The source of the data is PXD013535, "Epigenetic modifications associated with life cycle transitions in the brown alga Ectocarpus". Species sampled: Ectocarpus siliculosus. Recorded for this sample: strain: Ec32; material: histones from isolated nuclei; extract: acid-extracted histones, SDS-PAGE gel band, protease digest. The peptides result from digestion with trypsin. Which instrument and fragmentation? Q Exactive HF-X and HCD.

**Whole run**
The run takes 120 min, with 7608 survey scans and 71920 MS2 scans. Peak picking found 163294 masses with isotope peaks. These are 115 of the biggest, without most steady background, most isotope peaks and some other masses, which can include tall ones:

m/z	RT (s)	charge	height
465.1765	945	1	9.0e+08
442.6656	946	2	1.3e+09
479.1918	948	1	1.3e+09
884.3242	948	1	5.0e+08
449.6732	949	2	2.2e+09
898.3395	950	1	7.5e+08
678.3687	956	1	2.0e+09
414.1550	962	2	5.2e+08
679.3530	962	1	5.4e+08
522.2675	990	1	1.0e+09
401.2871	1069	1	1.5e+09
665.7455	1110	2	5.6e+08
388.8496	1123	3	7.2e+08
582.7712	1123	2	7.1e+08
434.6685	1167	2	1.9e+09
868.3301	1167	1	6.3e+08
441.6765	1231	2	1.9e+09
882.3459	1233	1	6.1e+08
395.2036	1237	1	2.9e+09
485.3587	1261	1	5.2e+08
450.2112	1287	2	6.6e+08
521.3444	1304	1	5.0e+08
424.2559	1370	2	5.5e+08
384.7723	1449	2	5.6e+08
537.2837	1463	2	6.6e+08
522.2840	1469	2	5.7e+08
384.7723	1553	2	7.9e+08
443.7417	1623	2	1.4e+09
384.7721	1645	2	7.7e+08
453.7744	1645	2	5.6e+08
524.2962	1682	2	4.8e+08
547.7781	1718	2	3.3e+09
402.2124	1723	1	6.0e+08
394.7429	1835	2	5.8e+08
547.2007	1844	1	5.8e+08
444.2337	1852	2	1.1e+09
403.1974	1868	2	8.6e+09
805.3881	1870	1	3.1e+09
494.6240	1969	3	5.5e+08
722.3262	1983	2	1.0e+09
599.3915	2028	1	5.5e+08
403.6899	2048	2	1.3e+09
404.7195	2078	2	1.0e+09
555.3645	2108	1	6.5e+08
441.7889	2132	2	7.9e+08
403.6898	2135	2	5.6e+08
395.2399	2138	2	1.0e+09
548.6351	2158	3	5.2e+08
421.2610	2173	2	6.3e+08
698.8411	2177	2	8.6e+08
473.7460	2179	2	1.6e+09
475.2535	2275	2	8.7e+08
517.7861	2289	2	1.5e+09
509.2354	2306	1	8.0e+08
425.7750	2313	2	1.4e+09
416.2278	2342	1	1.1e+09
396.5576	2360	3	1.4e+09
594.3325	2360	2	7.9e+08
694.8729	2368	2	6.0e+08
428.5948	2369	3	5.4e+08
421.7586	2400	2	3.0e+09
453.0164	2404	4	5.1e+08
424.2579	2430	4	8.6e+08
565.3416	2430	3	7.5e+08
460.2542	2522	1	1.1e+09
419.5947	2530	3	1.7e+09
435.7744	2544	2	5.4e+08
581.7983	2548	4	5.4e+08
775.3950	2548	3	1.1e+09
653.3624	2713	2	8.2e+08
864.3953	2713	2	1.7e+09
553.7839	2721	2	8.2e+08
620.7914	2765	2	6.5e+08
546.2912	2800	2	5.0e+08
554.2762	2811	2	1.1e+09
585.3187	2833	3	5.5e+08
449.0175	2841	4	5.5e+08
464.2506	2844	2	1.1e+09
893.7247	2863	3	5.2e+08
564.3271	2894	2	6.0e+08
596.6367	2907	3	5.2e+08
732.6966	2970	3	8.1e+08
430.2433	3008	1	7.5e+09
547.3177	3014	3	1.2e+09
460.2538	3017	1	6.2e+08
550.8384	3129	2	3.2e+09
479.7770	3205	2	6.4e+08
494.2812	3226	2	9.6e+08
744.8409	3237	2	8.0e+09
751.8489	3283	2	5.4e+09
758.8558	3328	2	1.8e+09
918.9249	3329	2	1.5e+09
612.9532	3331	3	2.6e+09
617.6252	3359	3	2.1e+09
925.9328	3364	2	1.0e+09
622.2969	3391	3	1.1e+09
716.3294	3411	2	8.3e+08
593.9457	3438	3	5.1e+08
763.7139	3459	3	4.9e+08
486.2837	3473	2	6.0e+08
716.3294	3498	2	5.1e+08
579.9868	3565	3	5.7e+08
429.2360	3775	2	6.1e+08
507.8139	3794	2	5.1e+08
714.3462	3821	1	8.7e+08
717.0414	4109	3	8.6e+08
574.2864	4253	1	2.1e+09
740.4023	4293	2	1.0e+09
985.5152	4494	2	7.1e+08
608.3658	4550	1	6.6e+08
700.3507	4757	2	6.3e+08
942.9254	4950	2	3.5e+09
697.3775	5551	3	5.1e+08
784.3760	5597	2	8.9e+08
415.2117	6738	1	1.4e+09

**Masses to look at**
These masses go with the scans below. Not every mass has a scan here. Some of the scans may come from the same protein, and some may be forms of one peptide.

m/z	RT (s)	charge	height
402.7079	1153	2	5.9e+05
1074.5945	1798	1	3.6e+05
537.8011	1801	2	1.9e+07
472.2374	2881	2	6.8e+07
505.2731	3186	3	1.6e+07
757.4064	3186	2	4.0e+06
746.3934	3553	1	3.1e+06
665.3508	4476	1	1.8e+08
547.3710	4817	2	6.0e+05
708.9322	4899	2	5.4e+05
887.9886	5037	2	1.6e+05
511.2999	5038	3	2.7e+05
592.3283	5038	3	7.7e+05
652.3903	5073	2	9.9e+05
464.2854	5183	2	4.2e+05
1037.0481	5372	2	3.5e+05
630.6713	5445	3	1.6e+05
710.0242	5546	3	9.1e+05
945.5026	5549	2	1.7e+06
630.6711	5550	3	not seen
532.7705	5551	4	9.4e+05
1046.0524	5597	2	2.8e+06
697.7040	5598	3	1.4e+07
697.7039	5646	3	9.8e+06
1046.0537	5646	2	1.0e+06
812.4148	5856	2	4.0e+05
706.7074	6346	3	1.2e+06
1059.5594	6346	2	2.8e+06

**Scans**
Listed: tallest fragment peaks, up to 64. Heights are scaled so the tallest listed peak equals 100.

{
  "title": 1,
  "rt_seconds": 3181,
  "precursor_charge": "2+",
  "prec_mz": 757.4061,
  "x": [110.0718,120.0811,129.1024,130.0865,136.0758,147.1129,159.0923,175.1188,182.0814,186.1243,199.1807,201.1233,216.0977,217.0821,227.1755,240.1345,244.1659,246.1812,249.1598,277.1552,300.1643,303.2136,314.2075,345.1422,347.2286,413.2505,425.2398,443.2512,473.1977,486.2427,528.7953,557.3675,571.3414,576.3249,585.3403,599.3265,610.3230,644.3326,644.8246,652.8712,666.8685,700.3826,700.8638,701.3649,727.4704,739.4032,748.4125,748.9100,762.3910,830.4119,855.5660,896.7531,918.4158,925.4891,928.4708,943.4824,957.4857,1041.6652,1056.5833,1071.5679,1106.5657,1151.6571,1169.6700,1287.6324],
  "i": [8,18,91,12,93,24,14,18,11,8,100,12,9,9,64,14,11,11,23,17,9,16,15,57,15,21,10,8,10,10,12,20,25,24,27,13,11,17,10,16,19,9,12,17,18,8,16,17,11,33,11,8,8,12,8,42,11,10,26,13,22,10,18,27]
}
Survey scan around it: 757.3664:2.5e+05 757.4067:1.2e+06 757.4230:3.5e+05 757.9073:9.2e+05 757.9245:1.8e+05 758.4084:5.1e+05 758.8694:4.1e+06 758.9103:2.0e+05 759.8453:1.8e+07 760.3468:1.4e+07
Peak annotations: 136.0758 -> Imm-Y; 159.0923 -> Imm-W; 182.0814 -> y1; 186.1243 -> internal-GK; 199.1807 -> a2; 201.1233 -> internal-LS; 217.0821 -> internal-SE; 227.1755 -> b2; 249.1598 -> internal-IY-CO; 277.1552 -> internal-IY; 300.1643 -> internal-GGGK; 314.2075 -> b3; 345.1422 -> y2; 425.2398 -> b4-H2O; 443.2512 -> b4; 528.7953 -> b10 2+; 571.3414 -> b5; 576.3249 -> b11-H2O 2+; 585.3403 -> b11 2+; 644.3326 -> y11 2+; 666.8685 -> b12 2+; 700.8638 -> y12 2+; 701.3649 -> y12 2+ M+1; 739.4032 -> b6-H2O; 748.4125 -> prec-H2O 2+; 748.9100 -> prec-H2O 2+ M+1; 943.4824 -> y8; 1056.5833 -> b10; 1071.5679 -> y9; 1151.6571 -> b11-H2O; 1169.6700 -> b11; 1287.6324 -> y11
Possible sequences:
1. ILSEKWGGGKIYY (prob. 99%)
Source protein: Photosystem II extrinsic protein V (psbV, D1J771)
Probable second peptide in the scan: NTQEWKGLPITVK (2+, m/z 757.42): 147.1129 -> y1; 216.0977 -> b2; 246.1812 -> y2; 347.2286 -> y3; 473.1977 -> b4; 557.3675 -> y5; 727.4704 -> y7; 855.5660 -> y8; 957.4857 -> b8

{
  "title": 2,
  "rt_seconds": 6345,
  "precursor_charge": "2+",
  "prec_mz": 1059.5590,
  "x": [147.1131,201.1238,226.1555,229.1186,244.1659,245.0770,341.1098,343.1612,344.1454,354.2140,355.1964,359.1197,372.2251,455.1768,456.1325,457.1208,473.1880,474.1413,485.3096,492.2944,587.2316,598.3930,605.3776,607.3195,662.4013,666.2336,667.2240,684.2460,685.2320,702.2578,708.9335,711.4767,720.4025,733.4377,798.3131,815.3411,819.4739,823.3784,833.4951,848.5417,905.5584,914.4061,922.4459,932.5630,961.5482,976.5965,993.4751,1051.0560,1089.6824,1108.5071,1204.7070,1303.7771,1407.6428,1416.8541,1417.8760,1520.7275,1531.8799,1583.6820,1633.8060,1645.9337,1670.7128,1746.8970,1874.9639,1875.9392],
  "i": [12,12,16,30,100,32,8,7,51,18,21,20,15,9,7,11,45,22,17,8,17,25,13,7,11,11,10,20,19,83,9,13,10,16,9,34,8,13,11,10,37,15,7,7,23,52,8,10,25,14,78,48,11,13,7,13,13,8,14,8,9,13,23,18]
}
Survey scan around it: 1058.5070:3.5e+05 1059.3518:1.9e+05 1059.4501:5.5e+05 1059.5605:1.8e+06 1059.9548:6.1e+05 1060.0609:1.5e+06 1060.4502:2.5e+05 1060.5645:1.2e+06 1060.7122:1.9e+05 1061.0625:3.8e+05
Peak annotations: 147.1131 -> y1; 201.1238 -> a2; 226.1555 -> y2-H2O; 229.1186 -> b2; 244.1659 -> y2; 245.0770 -> internal-DE; 341.1098 -> internal-DEN-H2O; 343.1612 -> internal-NDL; 344.1454 -> b3; 354.2140 -> y3-H2O; 355.1964 -> y3-NH3; 359.1197 -> internal-DEN; 372.2251 -> y3; 455.1768 -> b4-H2O; 473.1880 -> b4; 485.3096 -> y4; 587.2316 -> b5; 598.3930 -> y5; 684.2460 -> b6-H2O; 685.2320 -> b6-NH3; 702.2578 -> b6; 708.9335 -> y13 2+; 711.4767 -> y6; 798.3131 -> b7-NH3; 815.3411 -> b7; 848.5417 -> y7; 905.5584 -> y8; 914.4061 -> b8; 976.5965 -> y9; 1089.6824 -> y10; 1204.7070 -> y11; 1303.7771 -> y12; 1407.6428 -> b13; 1416.8541 -> y13; 1520.7275 -> b14; 1531.8799 -> y14; 1633.8060 -> b15; 1645.9337 -> y15; 1746.8970 -> b16; 1874.9639 -> b17
Possible sequences:
1. [+27.9949]-SLDENDLVDIAGHILLQPK (prob. 85%)
Source protein: Photosystem II extrinsic protein V (psbV, D1J771)

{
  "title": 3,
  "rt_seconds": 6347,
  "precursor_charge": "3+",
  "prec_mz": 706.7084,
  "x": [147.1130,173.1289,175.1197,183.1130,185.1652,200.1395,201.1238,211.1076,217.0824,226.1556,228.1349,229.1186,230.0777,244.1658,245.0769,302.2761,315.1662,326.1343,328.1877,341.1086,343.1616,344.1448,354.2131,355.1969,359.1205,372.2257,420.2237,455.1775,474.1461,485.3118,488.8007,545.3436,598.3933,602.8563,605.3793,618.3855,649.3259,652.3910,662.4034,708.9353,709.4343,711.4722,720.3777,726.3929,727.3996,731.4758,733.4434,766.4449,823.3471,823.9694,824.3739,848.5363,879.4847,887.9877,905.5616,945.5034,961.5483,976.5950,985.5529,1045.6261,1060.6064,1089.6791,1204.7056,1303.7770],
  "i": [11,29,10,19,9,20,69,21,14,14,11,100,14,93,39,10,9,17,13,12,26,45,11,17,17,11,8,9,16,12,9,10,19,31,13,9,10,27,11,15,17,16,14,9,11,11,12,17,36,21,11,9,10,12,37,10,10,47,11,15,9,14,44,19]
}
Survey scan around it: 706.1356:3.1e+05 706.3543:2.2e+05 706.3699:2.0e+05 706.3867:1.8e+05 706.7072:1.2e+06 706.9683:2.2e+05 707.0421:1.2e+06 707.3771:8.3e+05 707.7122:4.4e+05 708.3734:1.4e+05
Same neutral mass as scan 2, at another charge and at about the same time. The peaks in common include that scan's y6, y7, y8, y9, y10, y11, y12 and y13 2+.
Peak annotations: 147.1130 -> y1; 201.1238 -> a2; 211.1076 -> b2-H2O; 217.0824 -> internal-DE-CO; 226.1556 -> y2-H2O; 229.1186 -> b2; 230.0777 -> internal-ND; 244.1658 -> y2; 245.0769 -> internal-DE; 326.1343 -> b3-H2O; 328.1877 -> internal-DLV; 341.1086 -> internal-DEN-H2O; 343.1616 -> internal-NDL; 344.1448 -> b3; 354.2131 -> y3-H2O; 355.1969 -> y3-NH3; 359.1205 -> internal-DEN; 372.2257 -> y3; 455.1775 -> b4-H2O; 474.1461 -> internal-DEND; 485.3118 -> y4; 488.8007 -> y9 2+; 545.3436 -> y10 2+; 598.3933 -> y5; 602.8563 -> y11 2+; 652.3910 -> y12 2+; 708.9353 -> y13 2+; 709.4343 -> y13 2+ M+1; 711.4722 -> y6; 766.4449 -> y14 2+; 848.5363 -> y7; 879.4847 -> y16-NH3 2+; 887.9877 -> y16 2+; 905.5616 -> y8; 945.5034 -> y17 2+; 976.5950 -> y9; 1089.6791 -> y10; 1204.7056 -> y11; 1303.7770 -> y12
Possible sequences:
1. [+27.9949]-SLDENDLVDIAGHILLQPK (prob. 85%)
Source protein: Photosystem II extrinsic protein V (psbV, D1J771)

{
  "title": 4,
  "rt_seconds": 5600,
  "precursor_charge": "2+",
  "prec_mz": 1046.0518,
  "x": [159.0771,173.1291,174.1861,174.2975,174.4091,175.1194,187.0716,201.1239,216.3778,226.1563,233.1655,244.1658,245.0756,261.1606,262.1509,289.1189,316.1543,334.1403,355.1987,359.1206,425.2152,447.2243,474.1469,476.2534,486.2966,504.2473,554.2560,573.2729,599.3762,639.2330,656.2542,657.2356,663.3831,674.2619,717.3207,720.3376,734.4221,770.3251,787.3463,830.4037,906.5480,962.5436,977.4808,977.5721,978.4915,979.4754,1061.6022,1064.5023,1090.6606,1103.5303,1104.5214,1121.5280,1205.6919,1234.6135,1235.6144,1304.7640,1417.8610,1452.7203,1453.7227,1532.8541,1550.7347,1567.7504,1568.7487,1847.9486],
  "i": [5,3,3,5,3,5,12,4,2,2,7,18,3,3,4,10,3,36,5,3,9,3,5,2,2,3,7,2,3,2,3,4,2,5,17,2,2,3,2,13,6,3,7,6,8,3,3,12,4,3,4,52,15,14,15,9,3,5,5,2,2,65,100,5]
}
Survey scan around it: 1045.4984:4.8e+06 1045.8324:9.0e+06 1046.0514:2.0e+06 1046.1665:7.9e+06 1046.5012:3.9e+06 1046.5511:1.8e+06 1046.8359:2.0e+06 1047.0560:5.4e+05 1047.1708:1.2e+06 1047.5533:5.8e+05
Peak annotations: 173.1291 -> a2; 201.1239 -> b2; 226.1563 -> y2-H2O; 244.1658 -> y2; 316.1543 -> b3; 355.1987 -> y3-H2O; 486.2966 -> y4; 599.3762 -> y5; 656.2542 -> b6-H2O; 657.2356 -> b6-NH3; 674.2619 -> b6; 770.3251 -> b7-NH3; 787.3463 -> b7; 906.5480 -> y8; 977.5721 -> y9; 1090.6606 -> y10; 1205.6919 -> y11; 1304.7640 -> y12; 1417.8610 -> y13; 1532.8541 -> y14; 1847.9486 -> b17
Possible sequences:
1. SLDENDLVDIAGHILLQ[+0.9840]PK (prob. 98%)
Source protein: Photosystem II extrinsic protein V (psbV, D1J771)

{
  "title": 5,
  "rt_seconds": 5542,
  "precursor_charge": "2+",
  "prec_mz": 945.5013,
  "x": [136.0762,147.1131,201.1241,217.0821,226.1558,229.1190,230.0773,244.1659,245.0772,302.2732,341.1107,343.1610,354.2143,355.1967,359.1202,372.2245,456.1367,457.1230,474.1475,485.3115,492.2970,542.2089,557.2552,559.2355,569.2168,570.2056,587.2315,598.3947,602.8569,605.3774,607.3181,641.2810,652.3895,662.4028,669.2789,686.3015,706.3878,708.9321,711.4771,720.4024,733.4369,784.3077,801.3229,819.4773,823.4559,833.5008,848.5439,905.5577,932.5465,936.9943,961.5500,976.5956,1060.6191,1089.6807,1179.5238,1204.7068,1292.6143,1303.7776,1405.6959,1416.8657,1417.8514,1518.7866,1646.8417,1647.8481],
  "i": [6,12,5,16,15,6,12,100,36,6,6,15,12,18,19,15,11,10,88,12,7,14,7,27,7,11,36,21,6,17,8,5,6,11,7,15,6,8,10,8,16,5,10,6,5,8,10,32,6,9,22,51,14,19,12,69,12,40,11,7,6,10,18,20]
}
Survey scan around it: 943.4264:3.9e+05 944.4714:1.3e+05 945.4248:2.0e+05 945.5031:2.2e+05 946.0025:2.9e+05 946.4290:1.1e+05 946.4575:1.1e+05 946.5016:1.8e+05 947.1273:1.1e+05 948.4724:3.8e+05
Compared with scan 3, the neutral mass is about 228.12 Da lighter. Shared peaks include scan 3's y8, y9, y10, y11, y11 2+, y12, y12 2+ and y13 2+.
Peak annotations: 147.1131 -> y1; 201.1241 -> internal-DL-CO; 217.0821 -> a2; 226.1558 -> y2-H2O; 229.1190 -> internal-DL; 230.0773 -> internal-ND; 244.1659 -> y2; 245.0772 -> b2; 341.1107 -> b3-H2O; 343.1610 -> internal-NDL; 354.2143 -> y3-H2O; 355.1967 -> y3-NH3; 359.1202 -> b3; 372.2245 -> y3; 456.1367 -> b4-H2O; 457.1230 -> b4-NH3; 474.1475 -> b4; 485.3115 -> y4; 559.2355 -> a5; 569.2168 -> b5-H2O; 570.2056 -> b5-NH3; 587.2315 -> b5; 598.3947 -> y5; 602.8569 -> y11 2+; 652.3895 -> y12 2+; 669.2789 -> b6-NH3; 686.3015 -> b6; 708.9321 -> y13 2+; 711.4771 -> y6; 784.3077 -> b7-NH3; 801.3229 -> b7; 848.5439 -> y7; 905.5577 -> y8; 936.9943 -> prec-NH3 2+; 976.5956 -> y9; 1089.6807 -> y10; 1179.5238 -> b11; 1204.7068 -> y11; 1292.6143 -> b12; 1303.7776 -> y12; 1405.6959 -> b13; 1416.8657 -> y13; 1518.7866 -> b14; 1646.8417 -> b15; 1647.8481 -> b15 M+1
Possible sequences:
1. DENDLVDIAGHILLQPK (prob. 99%)
Source protein: Photosystem II extrinsic protein V (psbV, D1J771)

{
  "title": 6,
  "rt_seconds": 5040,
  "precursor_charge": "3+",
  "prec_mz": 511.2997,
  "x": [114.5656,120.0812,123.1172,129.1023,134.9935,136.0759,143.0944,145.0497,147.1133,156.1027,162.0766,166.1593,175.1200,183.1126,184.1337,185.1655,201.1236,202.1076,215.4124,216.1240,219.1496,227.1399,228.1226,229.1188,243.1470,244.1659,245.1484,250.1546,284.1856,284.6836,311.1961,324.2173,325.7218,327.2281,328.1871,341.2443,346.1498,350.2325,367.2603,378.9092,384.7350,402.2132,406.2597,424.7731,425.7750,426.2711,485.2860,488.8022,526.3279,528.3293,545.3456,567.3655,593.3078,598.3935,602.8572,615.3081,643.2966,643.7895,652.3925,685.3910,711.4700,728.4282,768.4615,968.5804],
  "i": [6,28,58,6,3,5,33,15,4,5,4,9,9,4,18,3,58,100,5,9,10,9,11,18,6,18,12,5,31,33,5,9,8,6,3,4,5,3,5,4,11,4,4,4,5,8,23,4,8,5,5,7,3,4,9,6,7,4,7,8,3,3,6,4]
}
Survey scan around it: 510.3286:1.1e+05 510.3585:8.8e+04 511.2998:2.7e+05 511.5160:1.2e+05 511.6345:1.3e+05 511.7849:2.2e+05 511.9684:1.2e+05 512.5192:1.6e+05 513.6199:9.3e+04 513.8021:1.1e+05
Relative to scan 5, this peptide measures about 358.11 Da lighter. Recurring here: scan 5's y1, y2, y5, y11 2+ and y12 2+. Shifted by that mass: that scan's b5 to 229.1188 (b2 here), b6 to 328.1871 (b3 here).
Peak annotations: 129.1023 -> y1-H2O; 147.1133 -> y1; 201.1236 -> a2; 227.1399 -> y2-NH3; 229.1188 -> b2; 244.1659 -> y2; 328.1871 -> b3; 424.7731 -> y7 2+; 488.8022 -> y9 2+; 545.3456 -> y10 2+; 598.3935 -> y5; 602.8572 -> y11 2+; 652.3925 -> y12 2+
Possible sequences:
1. DLVDIAGHILLQPK (prob. 99%)
Source protein: Photosystem II extrinsic protein V (psbV, D1J771)

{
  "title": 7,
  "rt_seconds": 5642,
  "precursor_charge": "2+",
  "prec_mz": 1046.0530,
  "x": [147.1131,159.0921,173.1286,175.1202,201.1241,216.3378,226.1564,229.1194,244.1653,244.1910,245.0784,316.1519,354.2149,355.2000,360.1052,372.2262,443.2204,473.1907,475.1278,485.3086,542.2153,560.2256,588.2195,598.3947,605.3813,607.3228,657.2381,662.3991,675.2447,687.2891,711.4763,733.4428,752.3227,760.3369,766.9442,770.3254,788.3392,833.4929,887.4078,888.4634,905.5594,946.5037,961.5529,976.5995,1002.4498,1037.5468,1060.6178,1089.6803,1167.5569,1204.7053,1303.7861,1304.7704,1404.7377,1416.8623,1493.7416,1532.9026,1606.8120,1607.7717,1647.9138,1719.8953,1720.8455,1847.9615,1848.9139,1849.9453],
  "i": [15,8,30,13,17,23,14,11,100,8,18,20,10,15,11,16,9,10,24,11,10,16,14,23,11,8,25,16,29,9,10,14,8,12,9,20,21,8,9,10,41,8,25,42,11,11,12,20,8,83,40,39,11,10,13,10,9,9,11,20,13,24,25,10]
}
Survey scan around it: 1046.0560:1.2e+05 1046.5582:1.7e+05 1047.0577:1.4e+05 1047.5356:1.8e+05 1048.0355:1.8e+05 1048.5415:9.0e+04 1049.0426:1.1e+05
The same precursor as scan 4. A modification may sit on another residue here, which would move the fragments between the two sites. Recurring here: that scan's b2, b3, b17 and y2.
Peak annotations: 147.1131 -> y1; 173.1286 -> a2; 201.1241 -> b2; 226.1564 -> y2-H2O; 229.1194 -> internal-LD; 244.1653 -> y2; 245.0784 -> internal-DE; 316.1519 -> b3; 354.2149 -> y3-H2O; 355.2000 -> y3-NH3; 360.1052 -> internal-DEN[+0.9840]; 372.2262 -> y3; 473.1907 -> internal-LDEN[+0.9840]; 485.3086 -> y4; 542.2153 -> b5-H2O; 560.2256 -> b5; 598.3947 -> y5; 657.2381 -> b6-H2O; 675.2447 -> b6; 711.4763 -> y6; 760.3369 -> a7; 770.3254 -> b7-H2O; 788.3392 -> b7; 887.4078 -> b8; 888.4634 -> y16 2+; 905.5594 -> y8; 976.5995 -> y9; 1037.5468 -> prec-NH3 2+; 1089.6803 -> y10; 1204.7053 -> y11; 1303.7861 -> y12; 1416.8623 -> y13; 1493.7416 -> b14; 1606.8120 -> b15; 1719.8953 -> b16; 1847.9615 -> b17
Possible sequences:
1. SLDEN[+0.9840]DLVDIAGHILLQPK (prob. 98%)
Source protein: Photosystem II extrinsic protein V (psbV, D1J771)

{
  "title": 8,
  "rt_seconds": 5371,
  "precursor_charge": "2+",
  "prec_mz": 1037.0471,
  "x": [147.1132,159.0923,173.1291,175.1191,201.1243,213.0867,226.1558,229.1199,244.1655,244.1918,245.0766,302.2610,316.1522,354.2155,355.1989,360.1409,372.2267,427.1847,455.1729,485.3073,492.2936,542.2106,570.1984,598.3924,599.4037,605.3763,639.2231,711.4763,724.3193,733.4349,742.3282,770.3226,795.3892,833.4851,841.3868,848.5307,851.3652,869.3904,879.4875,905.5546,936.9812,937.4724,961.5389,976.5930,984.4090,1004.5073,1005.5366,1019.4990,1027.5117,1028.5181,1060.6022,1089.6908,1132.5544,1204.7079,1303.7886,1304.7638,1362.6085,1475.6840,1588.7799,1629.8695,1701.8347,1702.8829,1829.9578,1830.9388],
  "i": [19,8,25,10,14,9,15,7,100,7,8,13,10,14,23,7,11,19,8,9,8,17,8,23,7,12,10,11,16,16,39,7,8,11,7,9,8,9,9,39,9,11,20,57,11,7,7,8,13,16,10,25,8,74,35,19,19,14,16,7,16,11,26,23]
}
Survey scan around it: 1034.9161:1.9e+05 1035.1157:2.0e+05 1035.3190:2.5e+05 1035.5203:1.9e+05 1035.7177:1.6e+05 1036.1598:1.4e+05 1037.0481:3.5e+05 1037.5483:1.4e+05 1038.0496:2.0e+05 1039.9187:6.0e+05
Compared with scan 4, the neutral mass is about 18.01 Da lighter. Recurring here: that scan's b2, b3 and y2. Shifted by that mass: that scan's b17 to 1829.9578.
Peak annotations: 147.1132 -> y1; 173.1291 -> a2; 201.1243 -> b2; 226.1558 -> y2-H2O; 229.1199 -> internal-LD; 244.1655 -> y2; 245.0766 -> internal-DE; 316.1522 -> b3; 354.2155 -> y3-H2O; 355.1989 -> y3-NH3; 372.2267 -> y3; 427.1847 -> b4-H2O; 485.3073 -> y4; 542.2106 -> b5; 598.3924 -> y5; 639.2231 -> b6-H2O; 711.4763 -> y6; 742.3282 -> a7; 770.3226 -> b7; 848.5307 -> y7; 851.3652 -> b8-H2O; 869.3904 -> b8; 879.4875 -> y16 2+; 905.5546 -> y8; 936.9812 -> y17 2+; 976.5930 -> y9; 984.4090 -> b9; 1028.5181 -> prec-NH3 2+; 1089.6908 -> y10; 1204.7079 -> y11; 1303.7886 -> y12; 1362.6085 -> b13; 1475.6840 -> b14; 1588.7799 -> b15; 1829.9578 -> b17
Possible sequences:
1. SLDEN[-17.0265]DLVDIAGHILLQPK (prob. 75%)
Source protein: Photosystem II extrinsic protein V (psbV, D1J771), if the peptide is right

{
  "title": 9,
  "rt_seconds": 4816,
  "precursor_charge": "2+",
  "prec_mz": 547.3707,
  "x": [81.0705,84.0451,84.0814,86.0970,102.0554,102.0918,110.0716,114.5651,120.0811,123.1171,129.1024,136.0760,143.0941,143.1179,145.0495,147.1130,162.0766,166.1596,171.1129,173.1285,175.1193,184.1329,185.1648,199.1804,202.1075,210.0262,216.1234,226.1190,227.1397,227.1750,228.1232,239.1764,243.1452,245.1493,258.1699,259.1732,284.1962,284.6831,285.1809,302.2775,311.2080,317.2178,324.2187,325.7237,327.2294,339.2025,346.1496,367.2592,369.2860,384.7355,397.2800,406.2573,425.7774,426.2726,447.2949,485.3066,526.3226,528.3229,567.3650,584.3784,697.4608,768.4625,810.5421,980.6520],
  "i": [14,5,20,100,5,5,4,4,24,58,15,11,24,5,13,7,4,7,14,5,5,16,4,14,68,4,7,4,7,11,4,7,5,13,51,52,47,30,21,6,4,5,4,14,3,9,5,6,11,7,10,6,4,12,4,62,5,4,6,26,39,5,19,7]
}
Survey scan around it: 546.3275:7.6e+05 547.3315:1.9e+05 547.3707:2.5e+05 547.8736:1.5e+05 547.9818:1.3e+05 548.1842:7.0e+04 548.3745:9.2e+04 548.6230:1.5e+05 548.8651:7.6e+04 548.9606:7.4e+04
Peak annotations: 84.0814 -> Imm-K-NH3; 86.0970 -> Imm-L/I; 129.1024 -> y1-H2O; 143.1179 -> a2; 147.1130 -> y1; 171.1129 -> b2; 226.1190 -> internal-PAG; 284.1962 -> b3; 317.2178 -> y3; 339.2025 -> internal-PAGL; 369.2860 -> a4; 397.2800 -> b4; 485.3066 -> y5; 584.3784 -> y6; 697.4608 -> y7; 810.5421 -> y8; 980.6520 -> y10
Possible sequences:
1. LGLLLVPAGLK (prob. 99%)
Source protein: acetylornithine transaminase (ACOAT, D7G583)

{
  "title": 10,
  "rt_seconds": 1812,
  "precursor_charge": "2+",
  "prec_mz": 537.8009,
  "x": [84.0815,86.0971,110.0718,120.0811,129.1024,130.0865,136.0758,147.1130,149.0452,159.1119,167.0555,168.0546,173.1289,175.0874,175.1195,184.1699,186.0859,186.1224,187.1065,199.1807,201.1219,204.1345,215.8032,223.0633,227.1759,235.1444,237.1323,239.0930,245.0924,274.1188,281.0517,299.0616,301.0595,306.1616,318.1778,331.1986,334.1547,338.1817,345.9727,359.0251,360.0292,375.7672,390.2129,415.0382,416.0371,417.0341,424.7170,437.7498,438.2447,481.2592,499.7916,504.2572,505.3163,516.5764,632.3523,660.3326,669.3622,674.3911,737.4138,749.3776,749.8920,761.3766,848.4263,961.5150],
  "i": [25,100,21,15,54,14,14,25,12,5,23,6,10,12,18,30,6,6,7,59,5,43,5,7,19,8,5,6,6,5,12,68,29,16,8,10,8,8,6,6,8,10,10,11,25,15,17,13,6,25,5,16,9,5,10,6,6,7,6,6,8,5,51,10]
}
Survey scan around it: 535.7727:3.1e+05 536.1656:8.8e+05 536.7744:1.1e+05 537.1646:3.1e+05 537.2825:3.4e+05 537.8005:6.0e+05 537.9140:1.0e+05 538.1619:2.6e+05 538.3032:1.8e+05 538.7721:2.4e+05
Compared with scan 1, this peptide measures about 439.21 Da lighter. Recurring here: scan 1's b2. Moved by the same mass, divided by the ion's charge: scan 1's y9 to 632.3523 (y6 here), y11 to 848.4263 (y8 here), y11 2+ to 424.7170 (y8 2+ here), y12 2+ to 481.2592 (y9 2+ here).
Peak annotations: 84.0815 -> Imm-K-NH3; 86.0971 -> Imm-L/I; 129.1024 -> y1-H2O; 130.0865 -> y1-NH3; 147.1130 -> y1; 186.1224 -> y2-H2O; 187.1065 -> y2-NH3; 199.1807 -> a2; 204.1345 -> y2; 227.1759 -> b2; 318.1778 -> y4; 424.7170 -> y8 2+; 481.2592 -> y9 2+; 504.2572 -> y5; 632.3523 -> y6; 848.4263 -> y8; 961.5150 -> y9
Possible sequences:
1. ILSEKWGGGK (prob. 99%)
Source protein: Photosystem II extrinsic protein V (psbV, D1J771)

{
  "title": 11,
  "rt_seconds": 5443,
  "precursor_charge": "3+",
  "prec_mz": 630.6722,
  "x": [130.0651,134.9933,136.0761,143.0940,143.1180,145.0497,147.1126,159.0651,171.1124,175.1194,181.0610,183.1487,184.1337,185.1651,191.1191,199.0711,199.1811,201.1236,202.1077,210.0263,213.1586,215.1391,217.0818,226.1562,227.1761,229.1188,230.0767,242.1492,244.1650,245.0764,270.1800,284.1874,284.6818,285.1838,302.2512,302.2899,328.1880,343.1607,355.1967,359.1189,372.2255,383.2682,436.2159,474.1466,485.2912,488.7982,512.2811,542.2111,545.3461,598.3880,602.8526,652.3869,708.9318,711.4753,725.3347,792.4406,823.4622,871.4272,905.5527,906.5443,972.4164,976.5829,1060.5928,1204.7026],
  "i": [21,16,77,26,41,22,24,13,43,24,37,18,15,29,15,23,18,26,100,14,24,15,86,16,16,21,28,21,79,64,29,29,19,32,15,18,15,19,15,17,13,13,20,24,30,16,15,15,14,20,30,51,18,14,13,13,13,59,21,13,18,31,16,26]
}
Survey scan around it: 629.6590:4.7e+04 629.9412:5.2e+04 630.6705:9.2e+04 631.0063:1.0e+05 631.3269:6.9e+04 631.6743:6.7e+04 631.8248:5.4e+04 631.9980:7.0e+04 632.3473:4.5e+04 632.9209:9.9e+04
The same neutral mass as scan 5, at another charge, but 2 min earlier. Shared peaks include that scan's y5, y6, y8, y9, y11, y11 2+, y12 2+ and y13 2+.
Peak annotations: 147.1126 -> y1; 217.0818 -> a2; 226.1562 -> y2-H2O; 242.1492 -> internal-IAG; 244.1650 -> y2; 245.0764 -> b2; 328.1880 -> internal-DLV; 343.1607 -> internal-NDL; 355.1967 -> y3-NH3; 359.1189 -> b3; 372.2255 -> y3; 474.1466 -> b4; 488.7982 -> y9 2+; 545.3461 -> y10 2+; 598.3880 -> y5; 602.8526 -> y11 2+; 652.3869 -> y12 2+; 708.9318 -> y13 2+; 711.4753 -> y6; 823.4622 -> y15 2+; 905.5527 -> y8; 976.5829 -> y9; 1204.7026 -> y11
Possible sequences:
1. DENDLVDIAGHILLQPK (prob. 99%)
Source protein: Photosystem II extrinsic protein V (psbV, D1J771)

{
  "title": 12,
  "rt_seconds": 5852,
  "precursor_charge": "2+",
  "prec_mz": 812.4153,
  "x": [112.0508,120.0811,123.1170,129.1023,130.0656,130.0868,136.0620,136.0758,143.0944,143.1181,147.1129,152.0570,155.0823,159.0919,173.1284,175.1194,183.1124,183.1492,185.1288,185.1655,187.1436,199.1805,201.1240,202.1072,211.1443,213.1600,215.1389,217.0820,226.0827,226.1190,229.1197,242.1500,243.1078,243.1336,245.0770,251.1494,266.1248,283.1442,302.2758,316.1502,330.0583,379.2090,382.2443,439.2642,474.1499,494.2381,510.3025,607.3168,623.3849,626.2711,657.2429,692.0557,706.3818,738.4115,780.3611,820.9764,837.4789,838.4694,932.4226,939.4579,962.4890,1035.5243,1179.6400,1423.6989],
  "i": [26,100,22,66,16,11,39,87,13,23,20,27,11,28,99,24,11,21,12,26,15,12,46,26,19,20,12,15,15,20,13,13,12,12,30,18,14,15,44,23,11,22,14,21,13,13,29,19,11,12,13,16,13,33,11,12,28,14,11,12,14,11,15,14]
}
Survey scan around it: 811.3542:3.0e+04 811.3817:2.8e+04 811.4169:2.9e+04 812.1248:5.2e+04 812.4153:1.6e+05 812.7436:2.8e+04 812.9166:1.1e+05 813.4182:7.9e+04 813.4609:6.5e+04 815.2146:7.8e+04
Compared with scan 4, the neutral mass is about 467.27 Da lighter. Recurring here: scan 4's b2 and b3. Moved by the same mass: that scan's y8 to 439.2642 (y4 here), y9 to 510.3025 (y5 here), y10 to 623.3849 (y6 here), y11 to 738.4115 (y7 here), y12 to 837.4789 (y8 here).
Peak annotations: 173.1284 -> a2; 183.1124 -> b2-H2O; 201.1240 -> b2; 242.1500 -> internal-IAG; 266.1248 -> internal-AGH; 316.1502 -> b3; 379.2090 -> internal-IAGH; 382.2443 -> y3; 439.2642 -> y4; 510.3025 -> y5; 623.3849 -> y6; 657.2429 -> b6-NH3; 738.4115 -> y7; 837.4789 -> y8; 1179.6400 -> y11; 1423.6989 -> y13
Possible sequences:
1. SLDENDLVDIAGHIL (prob. 99%)
Source protein: Photosystem II extrinsic protein V (psbV, D1J771)

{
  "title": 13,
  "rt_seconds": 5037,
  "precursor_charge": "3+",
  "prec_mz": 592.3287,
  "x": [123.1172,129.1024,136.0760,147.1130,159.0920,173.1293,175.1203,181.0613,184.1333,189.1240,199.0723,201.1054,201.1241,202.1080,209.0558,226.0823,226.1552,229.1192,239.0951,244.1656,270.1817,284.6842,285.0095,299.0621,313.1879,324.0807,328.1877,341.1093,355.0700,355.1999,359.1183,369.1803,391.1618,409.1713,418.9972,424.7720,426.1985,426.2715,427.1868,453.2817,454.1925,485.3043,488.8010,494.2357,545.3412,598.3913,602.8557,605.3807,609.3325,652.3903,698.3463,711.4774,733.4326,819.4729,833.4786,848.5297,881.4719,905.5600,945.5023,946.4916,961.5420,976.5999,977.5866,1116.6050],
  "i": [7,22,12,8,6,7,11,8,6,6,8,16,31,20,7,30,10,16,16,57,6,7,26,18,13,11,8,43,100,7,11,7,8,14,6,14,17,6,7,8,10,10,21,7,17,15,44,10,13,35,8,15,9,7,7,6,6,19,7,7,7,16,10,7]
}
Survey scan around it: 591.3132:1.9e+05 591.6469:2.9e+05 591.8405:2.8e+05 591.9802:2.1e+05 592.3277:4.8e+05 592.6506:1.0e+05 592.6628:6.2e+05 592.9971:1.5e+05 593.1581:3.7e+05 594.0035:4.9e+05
Relative to scan 5, the neutral mass is about 115.02 Da lighter. Shared peaks include scan 5's y4, y5, y6, y7, y8, y9, y11 2+ and y12 2+. Moved by the same mass: scan 5's b4 to 359.1183 (b3 here).
Peak annotations: 129.1024 -> y1-H2O; 147.1130 -> y1; 201.1241 -> internal-DL-CO; 226.0823 -> b2-H2O; 226.1552 -> y2-H2O; 229.1192 -> internal-DL; 244.1656 -> y2; 328.1877 -> internal-DLV; 341.1093 -> b3-H2O; 355.1999 -> y3-NH3; 359.1183 -> b3; 424.7720 -> y7 2+; 453.2817 -> y8 2+; 454.1925 -> b4-H2O; 485.3043 -> y4; 488.8010 -> y9 2+; 545.3412 -> y10 2+; 598.3913 -> y5; 602.8557 -> y11 2+; 652.3903 -> y12 2+; 711.4774 -> y6; 848.5297 -> y7; 905.5600 -> y8; 976.5999 -> y9
Possible sequences:
1. ENDLVDIAGHILLQPK (prob. 99%)
Source protein: Photosystem II extrinsic protein V (psbV, D1J771)

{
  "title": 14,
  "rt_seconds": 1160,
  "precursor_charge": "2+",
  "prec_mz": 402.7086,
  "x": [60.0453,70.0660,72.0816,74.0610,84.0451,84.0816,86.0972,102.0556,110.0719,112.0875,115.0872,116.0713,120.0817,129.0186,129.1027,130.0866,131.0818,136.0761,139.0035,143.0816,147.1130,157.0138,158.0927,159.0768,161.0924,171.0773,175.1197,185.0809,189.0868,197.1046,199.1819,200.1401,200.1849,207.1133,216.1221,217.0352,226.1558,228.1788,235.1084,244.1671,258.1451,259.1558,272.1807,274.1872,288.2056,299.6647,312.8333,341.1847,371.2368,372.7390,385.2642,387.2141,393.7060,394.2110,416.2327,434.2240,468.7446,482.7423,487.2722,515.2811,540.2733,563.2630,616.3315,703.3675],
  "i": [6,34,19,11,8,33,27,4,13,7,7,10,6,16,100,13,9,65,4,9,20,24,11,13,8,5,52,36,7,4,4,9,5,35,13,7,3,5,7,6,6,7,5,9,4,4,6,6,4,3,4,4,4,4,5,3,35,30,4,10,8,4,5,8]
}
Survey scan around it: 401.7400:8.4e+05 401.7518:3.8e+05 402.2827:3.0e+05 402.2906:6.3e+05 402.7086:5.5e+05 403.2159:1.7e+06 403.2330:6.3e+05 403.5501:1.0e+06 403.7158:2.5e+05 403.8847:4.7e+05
Peak annotations: 72.0816 -> Imm-V; 74.0610 -> Imm-T; 84.0451 -> Imm-E-H2O; 84.0816 -> Imm-K-NH3; 102.0556 -> Imm-E; 115.0872 -> a2; 129.1027 -> y1-H2O; 130.0866 -> y1-NH3; 143.0816 -> b2; 147.1130 -> y1; 393.7060 -> prec-H2O 2+; 434.2240 -> y4; 563.2630 -> y5
Possible sequences:
1. AAVETEGK (prob. 60%)
Source protein: Fe2OG dioxygenase domain-containing protein (Esi_0081_0103, D8LTC5), if the peptide is right

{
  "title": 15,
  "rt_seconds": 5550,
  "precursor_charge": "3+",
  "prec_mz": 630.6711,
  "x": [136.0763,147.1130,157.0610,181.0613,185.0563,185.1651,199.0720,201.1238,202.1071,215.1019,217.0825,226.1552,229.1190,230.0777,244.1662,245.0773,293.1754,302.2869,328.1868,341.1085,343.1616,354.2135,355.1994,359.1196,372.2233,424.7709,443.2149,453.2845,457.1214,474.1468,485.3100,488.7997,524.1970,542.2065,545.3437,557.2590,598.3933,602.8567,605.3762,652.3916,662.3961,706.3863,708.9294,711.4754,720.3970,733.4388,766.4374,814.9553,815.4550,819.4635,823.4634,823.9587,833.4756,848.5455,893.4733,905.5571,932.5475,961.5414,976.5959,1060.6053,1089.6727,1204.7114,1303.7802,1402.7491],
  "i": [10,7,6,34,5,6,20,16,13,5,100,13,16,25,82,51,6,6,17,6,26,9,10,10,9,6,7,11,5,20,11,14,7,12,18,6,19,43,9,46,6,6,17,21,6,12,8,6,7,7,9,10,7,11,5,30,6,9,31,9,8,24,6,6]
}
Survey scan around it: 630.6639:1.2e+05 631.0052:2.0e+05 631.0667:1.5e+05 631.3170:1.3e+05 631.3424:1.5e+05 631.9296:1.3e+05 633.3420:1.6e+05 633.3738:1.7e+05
The same precursor as scan 11, but 2 min later. Recurring here: scan 11's y9, y9 2+, y10 2+, y11, y11 2+, y12 2+, y13 2+ and y15 2+.
Peak annotations: 147.1130 -> y1; 201.1238 -> internal-DL-CO; 215.1019 -> internal-VD; 217.0825 -> a2; 226.1552 -> y2-H2O; 229.1190 -> internal-DL; 230.0777 -> internal-ND; 244.1662 -> y2; 245.0773 -> b2; 328.1868 -> internal-DLV; 341.1085 -> b3-H2O; 343.1616 -> internal-NDL; 354.2135 -> y3-H2O; 355.1994 -> y3-NH3; 359.1196 -> b3; 372.2233 -> y3; 424.7709 -> y7 2+; 443.2149 -> internal-DLVD; 453.2845 -> y8 2+; 457.1214 -> b4-NH3; 474.1468 -> b4; 485.3100 -> y4; 488.7997 -> y9 2+; 545.3437 -> y10 2+; 598.3933 -> y5; 602.8567 -> y11 2+; 652.3916 -> y12 2+; 708.9294 -> y13 2+; 711.4754 -> y6; 766.4374 -> y14 2+; 814.9553 -> y15-NH3 2+; 815.4550 -> y15-NH3 2+ M+1; 823.4634 -> y15 2+; 823.9587 -> y15 2+ M+1; 848.5455 -> y7; 905.5571 -> y8; 976.5959 -> y9; 1089.6727 -> y10; 1204.7114 -> y11; 1303.7802 -> y12
Possible sequences:
1. DENDLVDIAGHILLQPK (prob. 99%)
Source protein: Photosystem II extrinsic protein V (psbV, D1J771)

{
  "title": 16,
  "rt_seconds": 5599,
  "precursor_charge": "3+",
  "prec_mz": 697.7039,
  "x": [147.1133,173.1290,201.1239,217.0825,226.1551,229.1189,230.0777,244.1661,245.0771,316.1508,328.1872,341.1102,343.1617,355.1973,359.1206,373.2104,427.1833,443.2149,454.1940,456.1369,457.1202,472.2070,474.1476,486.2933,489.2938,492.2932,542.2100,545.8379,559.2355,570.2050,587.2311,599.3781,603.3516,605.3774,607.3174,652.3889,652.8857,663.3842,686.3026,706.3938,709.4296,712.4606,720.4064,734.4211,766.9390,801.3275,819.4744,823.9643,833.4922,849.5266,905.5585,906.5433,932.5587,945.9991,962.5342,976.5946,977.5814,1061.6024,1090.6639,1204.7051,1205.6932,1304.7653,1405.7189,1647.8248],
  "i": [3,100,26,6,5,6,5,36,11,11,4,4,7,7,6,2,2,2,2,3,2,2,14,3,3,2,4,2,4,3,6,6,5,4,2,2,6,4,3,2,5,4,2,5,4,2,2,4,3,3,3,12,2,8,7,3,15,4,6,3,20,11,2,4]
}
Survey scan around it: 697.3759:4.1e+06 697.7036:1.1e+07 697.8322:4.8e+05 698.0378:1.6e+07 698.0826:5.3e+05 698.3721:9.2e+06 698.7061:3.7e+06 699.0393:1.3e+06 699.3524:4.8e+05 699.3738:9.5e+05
The same neutral mass as scan 4, at another charge and at about the same time. Recurring here: that scan's y2, y4, y5, y8, y9, y10, y11 and y12.
Peak annotations: 147.1133 -> y1; 173.1290 -> a2; 201.1239 -> b2; 217.0825 -> internal-DE-CO; 226.1551 -> y2-H2O; 229.1189 -> internal-LD; 230.0777 -> internal-ND; 244.1661 -> y2; 245.0771 -> internal-DE; 316.1508 -> b3; 328.1872 -> internal-DLV; 341.1102 -> internal-DEN-H2O; 343.1617 -> internal-NDL; 355.1973 -> y3-H2O; 359.1206 -> internal-DEN; 373.2104 -> y3; 427.1833 -> b4-H2O; 443.2149 -> internal-DLVD; 472.2070 -> internal-LDEN; 474.1476 -> internal-DEND; 486.2933 -> y4; 489.2938 -> y9 2+; 542.2100 -> b5-NH3; 545.8379 -> y10 2+; 559.2355 -> b5; 599.3781 -> y5; 603.3516 -> y11 2+; 652.8857 -> y12 2+; 709.4296 -> y13 2+; 712.4606 -> y6; 766.9390 -> y14 2+; 823.9643 -> y15 2+; 849.5266 -> y7; 906.5433 -> y8; 945.9991 -> y17 2+; 977.5814 -> y9; 1090.6639 -> y10; 1205.6932 -> y11; 1304.7653 -> y12
Possible sequences:
1. SLDENDLVDIAGHILLQ[+0.9840]PK (prob. 99%)
Source protein: Photosystem II extrinsic protein V (psbV, D1J771)

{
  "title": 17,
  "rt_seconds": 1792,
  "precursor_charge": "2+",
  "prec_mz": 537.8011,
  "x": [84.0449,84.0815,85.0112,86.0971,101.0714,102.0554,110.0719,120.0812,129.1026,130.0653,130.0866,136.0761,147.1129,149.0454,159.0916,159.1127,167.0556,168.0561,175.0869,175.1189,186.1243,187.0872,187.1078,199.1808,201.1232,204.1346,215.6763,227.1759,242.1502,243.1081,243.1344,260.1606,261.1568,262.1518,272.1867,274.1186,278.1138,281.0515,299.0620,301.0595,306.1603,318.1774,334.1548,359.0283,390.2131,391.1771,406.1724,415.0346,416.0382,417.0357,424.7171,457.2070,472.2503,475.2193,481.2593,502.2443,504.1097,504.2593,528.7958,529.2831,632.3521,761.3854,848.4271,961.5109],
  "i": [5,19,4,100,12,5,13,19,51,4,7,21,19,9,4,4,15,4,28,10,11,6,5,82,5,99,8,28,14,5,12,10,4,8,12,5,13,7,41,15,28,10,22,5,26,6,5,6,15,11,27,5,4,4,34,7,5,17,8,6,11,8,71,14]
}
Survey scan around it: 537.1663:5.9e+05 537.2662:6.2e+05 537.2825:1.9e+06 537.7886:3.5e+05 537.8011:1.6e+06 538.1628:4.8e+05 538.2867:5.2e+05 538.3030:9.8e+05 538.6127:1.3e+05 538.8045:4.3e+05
Same precursor as scan 10 and at about the same time. The peaks in common include scan 10's y2, y4, y5, y6, y8, y8 2+, y9 and y9 2+.
Peak annotations: 84.0449 -> Imm-E-H2O; 84.0815 -> Imm-K-NH3; 86.0971 -> Imm-L/I; 102.0554 -> Imm-E; 129.1026 -> y1-H2O; 130.0866 -> y1-NH3; 147.1129 -> y1; 159.0916 -> Imm-W; 186.1243 -> y2-H2O; 187.1078 -> y2-NH3; 199.1808 -> a2; 201.1232 -> internal-LS; 204.1346 -> y2; 227.1759 -> b2; 261.1568 -> y3; 318.1774 -> y4; 424.7171 -> y8 2+; 472.2503 -> y9-H2O 2+; 481.2593 -> y9 2+; 504.2593 -> y5; 528.7958 -> prec-H2O 2+; 529.2831 -> prec-NH3 2+; 632.3521 -> y6; 848.4271 -> y8; 961.5109 -> y9
Possible sequences:
1. ILSEKWGGGK (prob. 99%)
Source protein: Photosystem II extrinsic protein V (psbV, D1J771)

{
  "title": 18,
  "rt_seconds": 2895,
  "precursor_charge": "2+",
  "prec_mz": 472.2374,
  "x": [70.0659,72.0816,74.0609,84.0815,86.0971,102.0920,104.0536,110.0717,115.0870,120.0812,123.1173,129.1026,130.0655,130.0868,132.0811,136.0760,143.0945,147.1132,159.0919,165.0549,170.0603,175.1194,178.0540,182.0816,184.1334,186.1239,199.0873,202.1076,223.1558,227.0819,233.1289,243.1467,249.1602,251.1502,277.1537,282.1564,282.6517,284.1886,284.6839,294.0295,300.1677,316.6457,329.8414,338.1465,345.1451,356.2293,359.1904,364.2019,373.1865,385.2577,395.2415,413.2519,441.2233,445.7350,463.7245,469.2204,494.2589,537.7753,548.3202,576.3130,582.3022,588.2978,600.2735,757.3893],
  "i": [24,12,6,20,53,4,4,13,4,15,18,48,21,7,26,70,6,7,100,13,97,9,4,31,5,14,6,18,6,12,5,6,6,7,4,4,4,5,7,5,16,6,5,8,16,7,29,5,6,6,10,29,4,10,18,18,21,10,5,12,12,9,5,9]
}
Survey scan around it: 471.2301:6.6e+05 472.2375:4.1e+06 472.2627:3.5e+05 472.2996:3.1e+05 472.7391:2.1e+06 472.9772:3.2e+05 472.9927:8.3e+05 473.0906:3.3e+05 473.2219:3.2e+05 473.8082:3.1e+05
Peak annotations: 84.0815 -> Imm-K-NH3; 86.0971 -> Imm-L/I; 136.0760 -> Imm-Y; 159.0919 -> Imm-W; 182.0816 -> y1; 243.1467 -> internal-GGK; 300.1677 -> b6 2+; 345.1451 -> y2; 356.2293 -> internal-GGKI; 373.1865 -> b7-NH3 2+; 463.7245 -> prec-NH3 2+; 469.2204 -> b5-NH3; 582.3022 -> b6-NH3; 757.3893 -> y7
Possible sequences:
1. WGGGKIYY (prob. 35%)
Source protein: Photosystem II extrinsic protein V (psbV, D1J771), if the peptide is right

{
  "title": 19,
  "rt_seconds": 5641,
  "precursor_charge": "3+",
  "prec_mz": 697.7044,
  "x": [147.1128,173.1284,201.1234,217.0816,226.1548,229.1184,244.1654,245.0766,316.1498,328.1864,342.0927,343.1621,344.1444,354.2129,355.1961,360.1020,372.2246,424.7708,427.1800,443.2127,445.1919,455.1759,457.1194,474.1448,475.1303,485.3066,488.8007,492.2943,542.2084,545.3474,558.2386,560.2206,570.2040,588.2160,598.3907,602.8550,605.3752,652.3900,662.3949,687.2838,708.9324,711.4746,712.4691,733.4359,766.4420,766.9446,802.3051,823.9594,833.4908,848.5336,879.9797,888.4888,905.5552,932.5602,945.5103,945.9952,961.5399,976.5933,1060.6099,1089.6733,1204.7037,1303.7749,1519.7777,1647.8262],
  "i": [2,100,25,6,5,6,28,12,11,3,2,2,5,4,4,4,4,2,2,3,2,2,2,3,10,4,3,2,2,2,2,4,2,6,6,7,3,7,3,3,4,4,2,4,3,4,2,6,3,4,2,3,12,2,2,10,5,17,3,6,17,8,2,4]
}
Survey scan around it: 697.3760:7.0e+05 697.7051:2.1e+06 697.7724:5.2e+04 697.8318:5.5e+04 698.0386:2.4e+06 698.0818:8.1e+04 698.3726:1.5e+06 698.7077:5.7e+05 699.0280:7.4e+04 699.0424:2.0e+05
Same neutral mass as scan 7, in a different charge state and at about the same time. Recurring here: scan 7's y4, y5, y6, y8, y9, y10, y11 and y12.
Peak annotations: 147.1128 -> y1; 173.1284 -> a2; 201.1234 -> b2; 217.0816 -> internal-DE-CO; 226.1548 -> y2-H2O; 229.1184 -> internal-LD; 244.1654 -> y2; 245.0766 -> internal-DE; 316.1498 -> b3; 328.1864 -> internal-DLV; 342.0927 -> internal-DEN[+0.9840]-H2O; 344.1444 -> internal-N[+0.9840]DL; 354.2129 -> y3-H2O; 355.1961 -> y3-NH3; 360.1020 -> internal-DEN[+0.9840]; 372.2246 -> y3; 424.7708 -> y7 2+; 427.1800 -> b4-H2O; 443.2127 -> internal-N[+0.9840]DLV; 445.1919 -> b4; 475.1303 -> internal-DEN[+0.9840]D; 485.3066 -> y4; 488.8007 -> y9 2+; 542.2084 -> b5-H2O; 545.3474 -> y10 2+; 560.2206 -> b5; 598.3907 -> y5; 602.8550 -> y11 2+; 652.3900 -> y12 2+; 708.9324 -> y13 2+; 711.4746 -> y6; 766.4420 -> y14 2+; 766.9446 -> y14 2+ M+1; 823.9594 -> y15 2+; 848.5336 -> y7; 905.5552 -> y8; 945.9952 -> y17 2+; 976.5933 -> y9; 1089.6733 -> y10; 1204.7037 -> y11; 1303.7749 -> y12
Possible sequences:
1. SLDEN[+0.9840]DLVDIAGHILLQPK (prob. 99%)
Source protein: Photosystem II extrinsic protein V (psbV, D1J771)

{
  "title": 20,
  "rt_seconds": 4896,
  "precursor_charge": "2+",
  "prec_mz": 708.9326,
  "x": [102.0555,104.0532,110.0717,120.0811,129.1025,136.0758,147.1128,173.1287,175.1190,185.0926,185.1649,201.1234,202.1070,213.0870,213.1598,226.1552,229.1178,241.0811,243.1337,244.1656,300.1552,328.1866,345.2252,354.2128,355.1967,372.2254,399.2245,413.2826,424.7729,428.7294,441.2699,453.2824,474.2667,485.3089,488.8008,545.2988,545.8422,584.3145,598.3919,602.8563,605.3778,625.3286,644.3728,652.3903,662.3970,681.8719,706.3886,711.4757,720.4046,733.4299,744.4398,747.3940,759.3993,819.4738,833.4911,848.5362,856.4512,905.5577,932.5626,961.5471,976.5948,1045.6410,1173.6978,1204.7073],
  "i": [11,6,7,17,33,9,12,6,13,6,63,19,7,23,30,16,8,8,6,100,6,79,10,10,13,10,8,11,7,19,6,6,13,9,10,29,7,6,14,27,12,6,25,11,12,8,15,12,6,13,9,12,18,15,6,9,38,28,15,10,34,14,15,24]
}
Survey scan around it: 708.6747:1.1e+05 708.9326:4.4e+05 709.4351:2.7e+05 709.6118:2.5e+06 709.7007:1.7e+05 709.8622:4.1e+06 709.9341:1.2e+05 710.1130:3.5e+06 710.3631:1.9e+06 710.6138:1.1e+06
Compared with scan 6, the neutral mass is about 115.03 Da lighter. Shared peaks include that scan's y1, y2, y5, y7 2+, y9 2+, y11 2+ and y12 2+. Moved by the same mass: scan 6's b3 to 213.1598 (b2 here).
Peak annotations: 110.0717 -> Imm-H; 129.1025 -> y1-H2O; 147.1128 -> y1; 185.1649 -> a2; 201.1234 -> internal-DI-CO; 213.1598 -> b2; 226.1552 -> y2-H2O; 229.1178 -> internal-DI; 244.1656 -> y2; 300.1552 -> internal-DIA; 328.1866 -> b3; 354.2128 -> y3-H2O; 355.1967 -> y3-NH3; 372.2254 -> y3; 399.2245 -> internal-VDIA; 424.7729 -> y7 2+; 441.2699 -> b4; 453.2824 -> y8 2+; 485.3089 -> y4; 488.8008 -> y9 2+; 598.3919 -> y5; 602.8563 -> y11 2+; 652.3903 -> y12 2+; 706.3886 -> b7; 711.4757 -> y6; 819.4738 -> b8; 848.5362 -> y7; 905.5577 -> y8; 932.5626 -> b9; 976.5948 -> y9; 1045.6410 -> b10; 1173.6978 -> b11; 1204.7073 -> y11
Possible sequences:
1. LVDIAGHILLQPK (prob. 99%)
Source protein: Photosystem II extrinsic protein V (psbV, D1J771)

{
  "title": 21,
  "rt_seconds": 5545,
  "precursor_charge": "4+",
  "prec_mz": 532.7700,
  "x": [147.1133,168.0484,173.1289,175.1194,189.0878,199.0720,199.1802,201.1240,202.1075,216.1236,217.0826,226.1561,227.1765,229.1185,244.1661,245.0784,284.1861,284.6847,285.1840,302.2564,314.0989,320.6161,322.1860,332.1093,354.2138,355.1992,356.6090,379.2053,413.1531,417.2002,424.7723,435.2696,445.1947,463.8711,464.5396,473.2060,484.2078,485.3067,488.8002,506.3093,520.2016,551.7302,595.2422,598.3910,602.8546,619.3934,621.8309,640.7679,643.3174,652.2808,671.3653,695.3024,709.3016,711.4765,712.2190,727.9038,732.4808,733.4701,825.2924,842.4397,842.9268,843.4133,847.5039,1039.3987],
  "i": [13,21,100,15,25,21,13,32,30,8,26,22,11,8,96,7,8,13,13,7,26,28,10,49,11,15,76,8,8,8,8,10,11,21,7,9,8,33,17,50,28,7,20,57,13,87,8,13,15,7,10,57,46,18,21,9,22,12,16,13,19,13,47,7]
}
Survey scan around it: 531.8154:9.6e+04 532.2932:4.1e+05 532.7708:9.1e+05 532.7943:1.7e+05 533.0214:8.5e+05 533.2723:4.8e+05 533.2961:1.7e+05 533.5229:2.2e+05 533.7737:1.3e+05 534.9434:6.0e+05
Compared with scan 2, the neutral mass is about 9.95 Da heavier. Shared peaks include scan 2's y1, y2, y4, y5 and y6. Moved by the same mass: that scan's b6 to 712.2190, b7 to 825.2924.
Peak annotations: 147.1133 -> y1; 173.1289 -> a2; 201.1240 -> b2; 226.1561 -> y2-H2O; 244.1661 -> y2; 354.2138 -> y3-H2O; 355.1992 -> y3-NH3; 417.2002 -> a4; 424.7723 -> y7 2+; 435.2696 -> y12 3+; 445.1947 -> b4; 485.3067 -> y4; 488.8002 -> y9 2+; 598.3910 -> y5; 602.8546 -> y11 2+; 643.3174 -> y17 3+; 709.3016 -> b13 2+; 711.4765 -> y6; 712.2190 -> b6; 825.2924 -> b7; 842.4397 -> y15 2+; 1039.3987 -> b9
Possible sequences:
1. SLDENDLVDIAGHILLQPK + a calcium ion in place of two protons (+37.947 Da) (site open) (prob. 90%)
Source protein: Photosystem II extrinsic protein V (psbV, D1J771)

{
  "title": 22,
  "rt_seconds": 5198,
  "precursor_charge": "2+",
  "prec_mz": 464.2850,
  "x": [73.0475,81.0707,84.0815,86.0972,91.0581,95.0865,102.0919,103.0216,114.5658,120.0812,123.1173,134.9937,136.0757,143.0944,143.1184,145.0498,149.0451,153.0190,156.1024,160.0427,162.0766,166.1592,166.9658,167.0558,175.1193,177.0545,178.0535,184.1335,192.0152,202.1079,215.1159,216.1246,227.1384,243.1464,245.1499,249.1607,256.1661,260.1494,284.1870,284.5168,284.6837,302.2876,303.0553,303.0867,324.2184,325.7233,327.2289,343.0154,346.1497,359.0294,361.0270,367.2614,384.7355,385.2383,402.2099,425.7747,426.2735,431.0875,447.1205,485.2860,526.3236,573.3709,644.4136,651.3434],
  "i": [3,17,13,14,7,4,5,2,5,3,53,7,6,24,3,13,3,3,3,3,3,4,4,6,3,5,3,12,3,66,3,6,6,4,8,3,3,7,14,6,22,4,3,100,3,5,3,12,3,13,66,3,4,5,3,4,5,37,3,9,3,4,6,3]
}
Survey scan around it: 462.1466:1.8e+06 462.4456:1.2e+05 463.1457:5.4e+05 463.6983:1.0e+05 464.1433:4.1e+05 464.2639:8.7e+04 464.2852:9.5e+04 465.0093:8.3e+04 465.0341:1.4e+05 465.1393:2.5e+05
Peak annotations: 86.0972 -> Imm-L/I; 175.1193 -> y1; 256.1661 -> a3; 573.3709 -> y5; 644.4136 -> y6
Possible sequences:
1. [+42.0106]-AGLATAILR (prob. 25%)
Source protein: Metallo-beta-lactamase superfamily protein (Esi_0000_0262, D8LB62), if the peptide is right

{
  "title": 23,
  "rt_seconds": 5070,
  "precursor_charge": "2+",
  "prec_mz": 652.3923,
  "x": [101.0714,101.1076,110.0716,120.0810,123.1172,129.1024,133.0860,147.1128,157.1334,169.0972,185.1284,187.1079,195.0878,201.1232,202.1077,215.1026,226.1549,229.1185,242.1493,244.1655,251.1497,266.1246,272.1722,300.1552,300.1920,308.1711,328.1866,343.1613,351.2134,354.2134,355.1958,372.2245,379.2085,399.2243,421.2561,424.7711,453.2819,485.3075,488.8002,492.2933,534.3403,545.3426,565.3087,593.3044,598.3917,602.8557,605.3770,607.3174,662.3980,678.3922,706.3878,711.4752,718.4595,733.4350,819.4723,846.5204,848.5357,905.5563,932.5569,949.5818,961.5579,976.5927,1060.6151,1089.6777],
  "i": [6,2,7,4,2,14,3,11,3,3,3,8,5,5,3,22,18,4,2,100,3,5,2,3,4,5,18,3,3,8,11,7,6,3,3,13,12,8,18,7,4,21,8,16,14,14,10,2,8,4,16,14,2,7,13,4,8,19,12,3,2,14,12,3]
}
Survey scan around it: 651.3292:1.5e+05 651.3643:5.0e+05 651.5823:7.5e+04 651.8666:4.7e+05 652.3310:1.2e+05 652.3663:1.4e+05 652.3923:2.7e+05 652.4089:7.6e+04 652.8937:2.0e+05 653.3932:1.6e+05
Relative to scan 20, this peptide measures about 113.08 Da lighter. The peaks in common include that scan's y6, y7, y7 2+, y8, y8 2+, y9, y9 2+ and y11 2+. Moved by the same mass: that scan's b3 to 215.1026 (b2 here), b4 to 328.1866 (b3 here), b7 to 593.3044 (b6 here), b8 to 706.3878 (b7 here), b9 to 819.4723 (b8 here).
Peak annotations: 101.0714 -> Imm-Q; 101.1076 -> Imm-K; 110.0716 -> Imm-H; 129.1024 -> y1-H2O; 147.1128 -> y1; 157.1334 -> internal-IA-CO; 185.1284 -> internal-IA; 187.1079 -> a2; 195.0878 -> internal-GH; 201.1232 -> internal-DI-CO; 215.1026 -> b2; 226.1549 -> y2-H2O; 229.1185 -> internal-DI; 242.1493 -> internal-LQ; 244.1655 -> y2; 251.1497 -> internal-HI; 266.1246 -> internal-AGH; 300.1552 -> internal-DIA; 300.1920 -> a3; 308.1711 -> internal-GHI; 328.1866 -> b3; 354.2134 -> y3-H2O; 355.1958 -> y3-NH3; 372.2245 -> y3; 379.2085 -> internal-IAGH; 399.2243 -> b4; 421.2561 -> internal-GHIL; 424.7711 -> y7 2+; 453.2819 -> y8 2+; 485.3075 -> y4; 488.8002 -> y9 2+; 545.3426 -> y10 2+; 565.3087 -> a6; 593.3044 -> b6; 598.3917 -> y5; 602.8557 -> y11 2+; 678.3922 -> a7; 706.3878 -> b7; 711.4752 -> y6; 819.4723 -> b8; 848.5357 -> y7; 905.5563 -> y8; 932.5569 -> b9; 976.5927 -> y9; 1060.6151 -> b10; 1089.6777 -> y10
Possible sequences:
1. VDIAGHILLQPK (prob. 99%)
Source protein: Photosystem II extrinsic protein V (psbV, D1J771)

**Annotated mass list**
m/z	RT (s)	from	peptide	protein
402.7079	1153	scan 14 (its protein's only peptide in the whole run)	AAVETEGK (uncertain)	Fe2OG dioxygenase domain-containing protein (D8LTC5), if the peptide is right (rests on one peptide)
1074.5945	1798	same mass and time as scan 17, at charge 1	ILSEKWGGGK	psbV
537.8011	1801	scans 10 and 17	ILSEKWGGGK	psbV
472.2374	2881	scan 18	WGGGKIYY (only a guess)	psbV, if the peptide is right
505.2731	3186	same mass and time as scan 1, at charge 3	ILSEKWGGGKIYY	psbV
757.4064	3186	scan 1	ILSEKWGGGKIYY	psbV
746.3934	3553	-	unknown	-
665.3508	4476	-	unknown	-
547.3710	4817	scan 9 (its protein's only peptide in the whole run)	LGLLLVPAGLK	ACOAT (rests on one peptide)
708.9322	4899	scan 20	LVDIAGHILLQPK	psbV
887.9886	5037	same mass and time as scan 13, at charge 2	ENDLVDIAGHILLQPK	psbV
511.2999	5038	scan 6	DLVDIAGHILLQPK	psbV
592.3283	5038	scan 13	ENDLVDIAGHILLQPK	psbV
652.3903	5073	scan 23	VDIAGHILLQPK	psbV
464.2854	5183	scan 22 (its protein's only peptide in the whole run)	[+42.0106]-AGLATAILR (only a guess)	Metallo-beta-lactamase superfamily protein (D8LB62), if the peptide is right (rests on one peptide)
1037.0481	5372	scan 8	SLDEN[-17.0265]DLVDIAGHILLQPK (uncertain)	psbV, if the peptide is right
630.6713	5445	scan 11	DENDLVDIAGHILLQPK	psbV
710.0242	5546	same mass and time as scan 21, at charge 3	SLDENDLVDIAGHILLQPK and a calcium ion in place of two protons (+37.947 Da), position not fixed by the fragments	psbV
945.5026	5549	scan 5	DENDLVDIAGHILLQPK	psbV
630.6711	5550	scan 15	DENDLVDIAGHILLQPK	psbV
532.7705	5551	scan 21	SLDENDLVDIAGHILLQPK with a calcium ion in place of two protons (+37.947 Da) (unlocalised)	psbV
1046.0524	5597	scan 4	SLDENDLVDIAGHILLQ[+0.9840]PK	psbV
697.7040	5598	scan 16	SLDENDLVDIAGHILLQ[+0.9840]PK	psbV
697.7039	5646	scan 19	SLDEN[+0.9840]DLVDIAGHILLQPK	psbV
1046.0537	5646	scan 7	SLDEN[+0.9840]DLVDIAGHILLQPK	psbV
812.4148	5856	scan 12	SLDENDLVDIAGHIL	psbV
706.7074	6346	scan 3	[+27.9949]-SLDENDLVDIAGHILLQPK	psbV
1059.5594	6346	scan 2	[+27.9949]-SLDENDLVDIAGHILLQPK	psbV

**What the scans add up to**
- Scans 1, 2, 3, 4, 5, 6, 7, 10, 11, 12, 13, 15, 16, 17, 19, 20, 21 and 23: 9 peptides of Photosystem II extrinsic protein V (psbV, D1J771). These scans cover residues 130-161 of its 161 residues. Scans 8 and 18 may belong here too.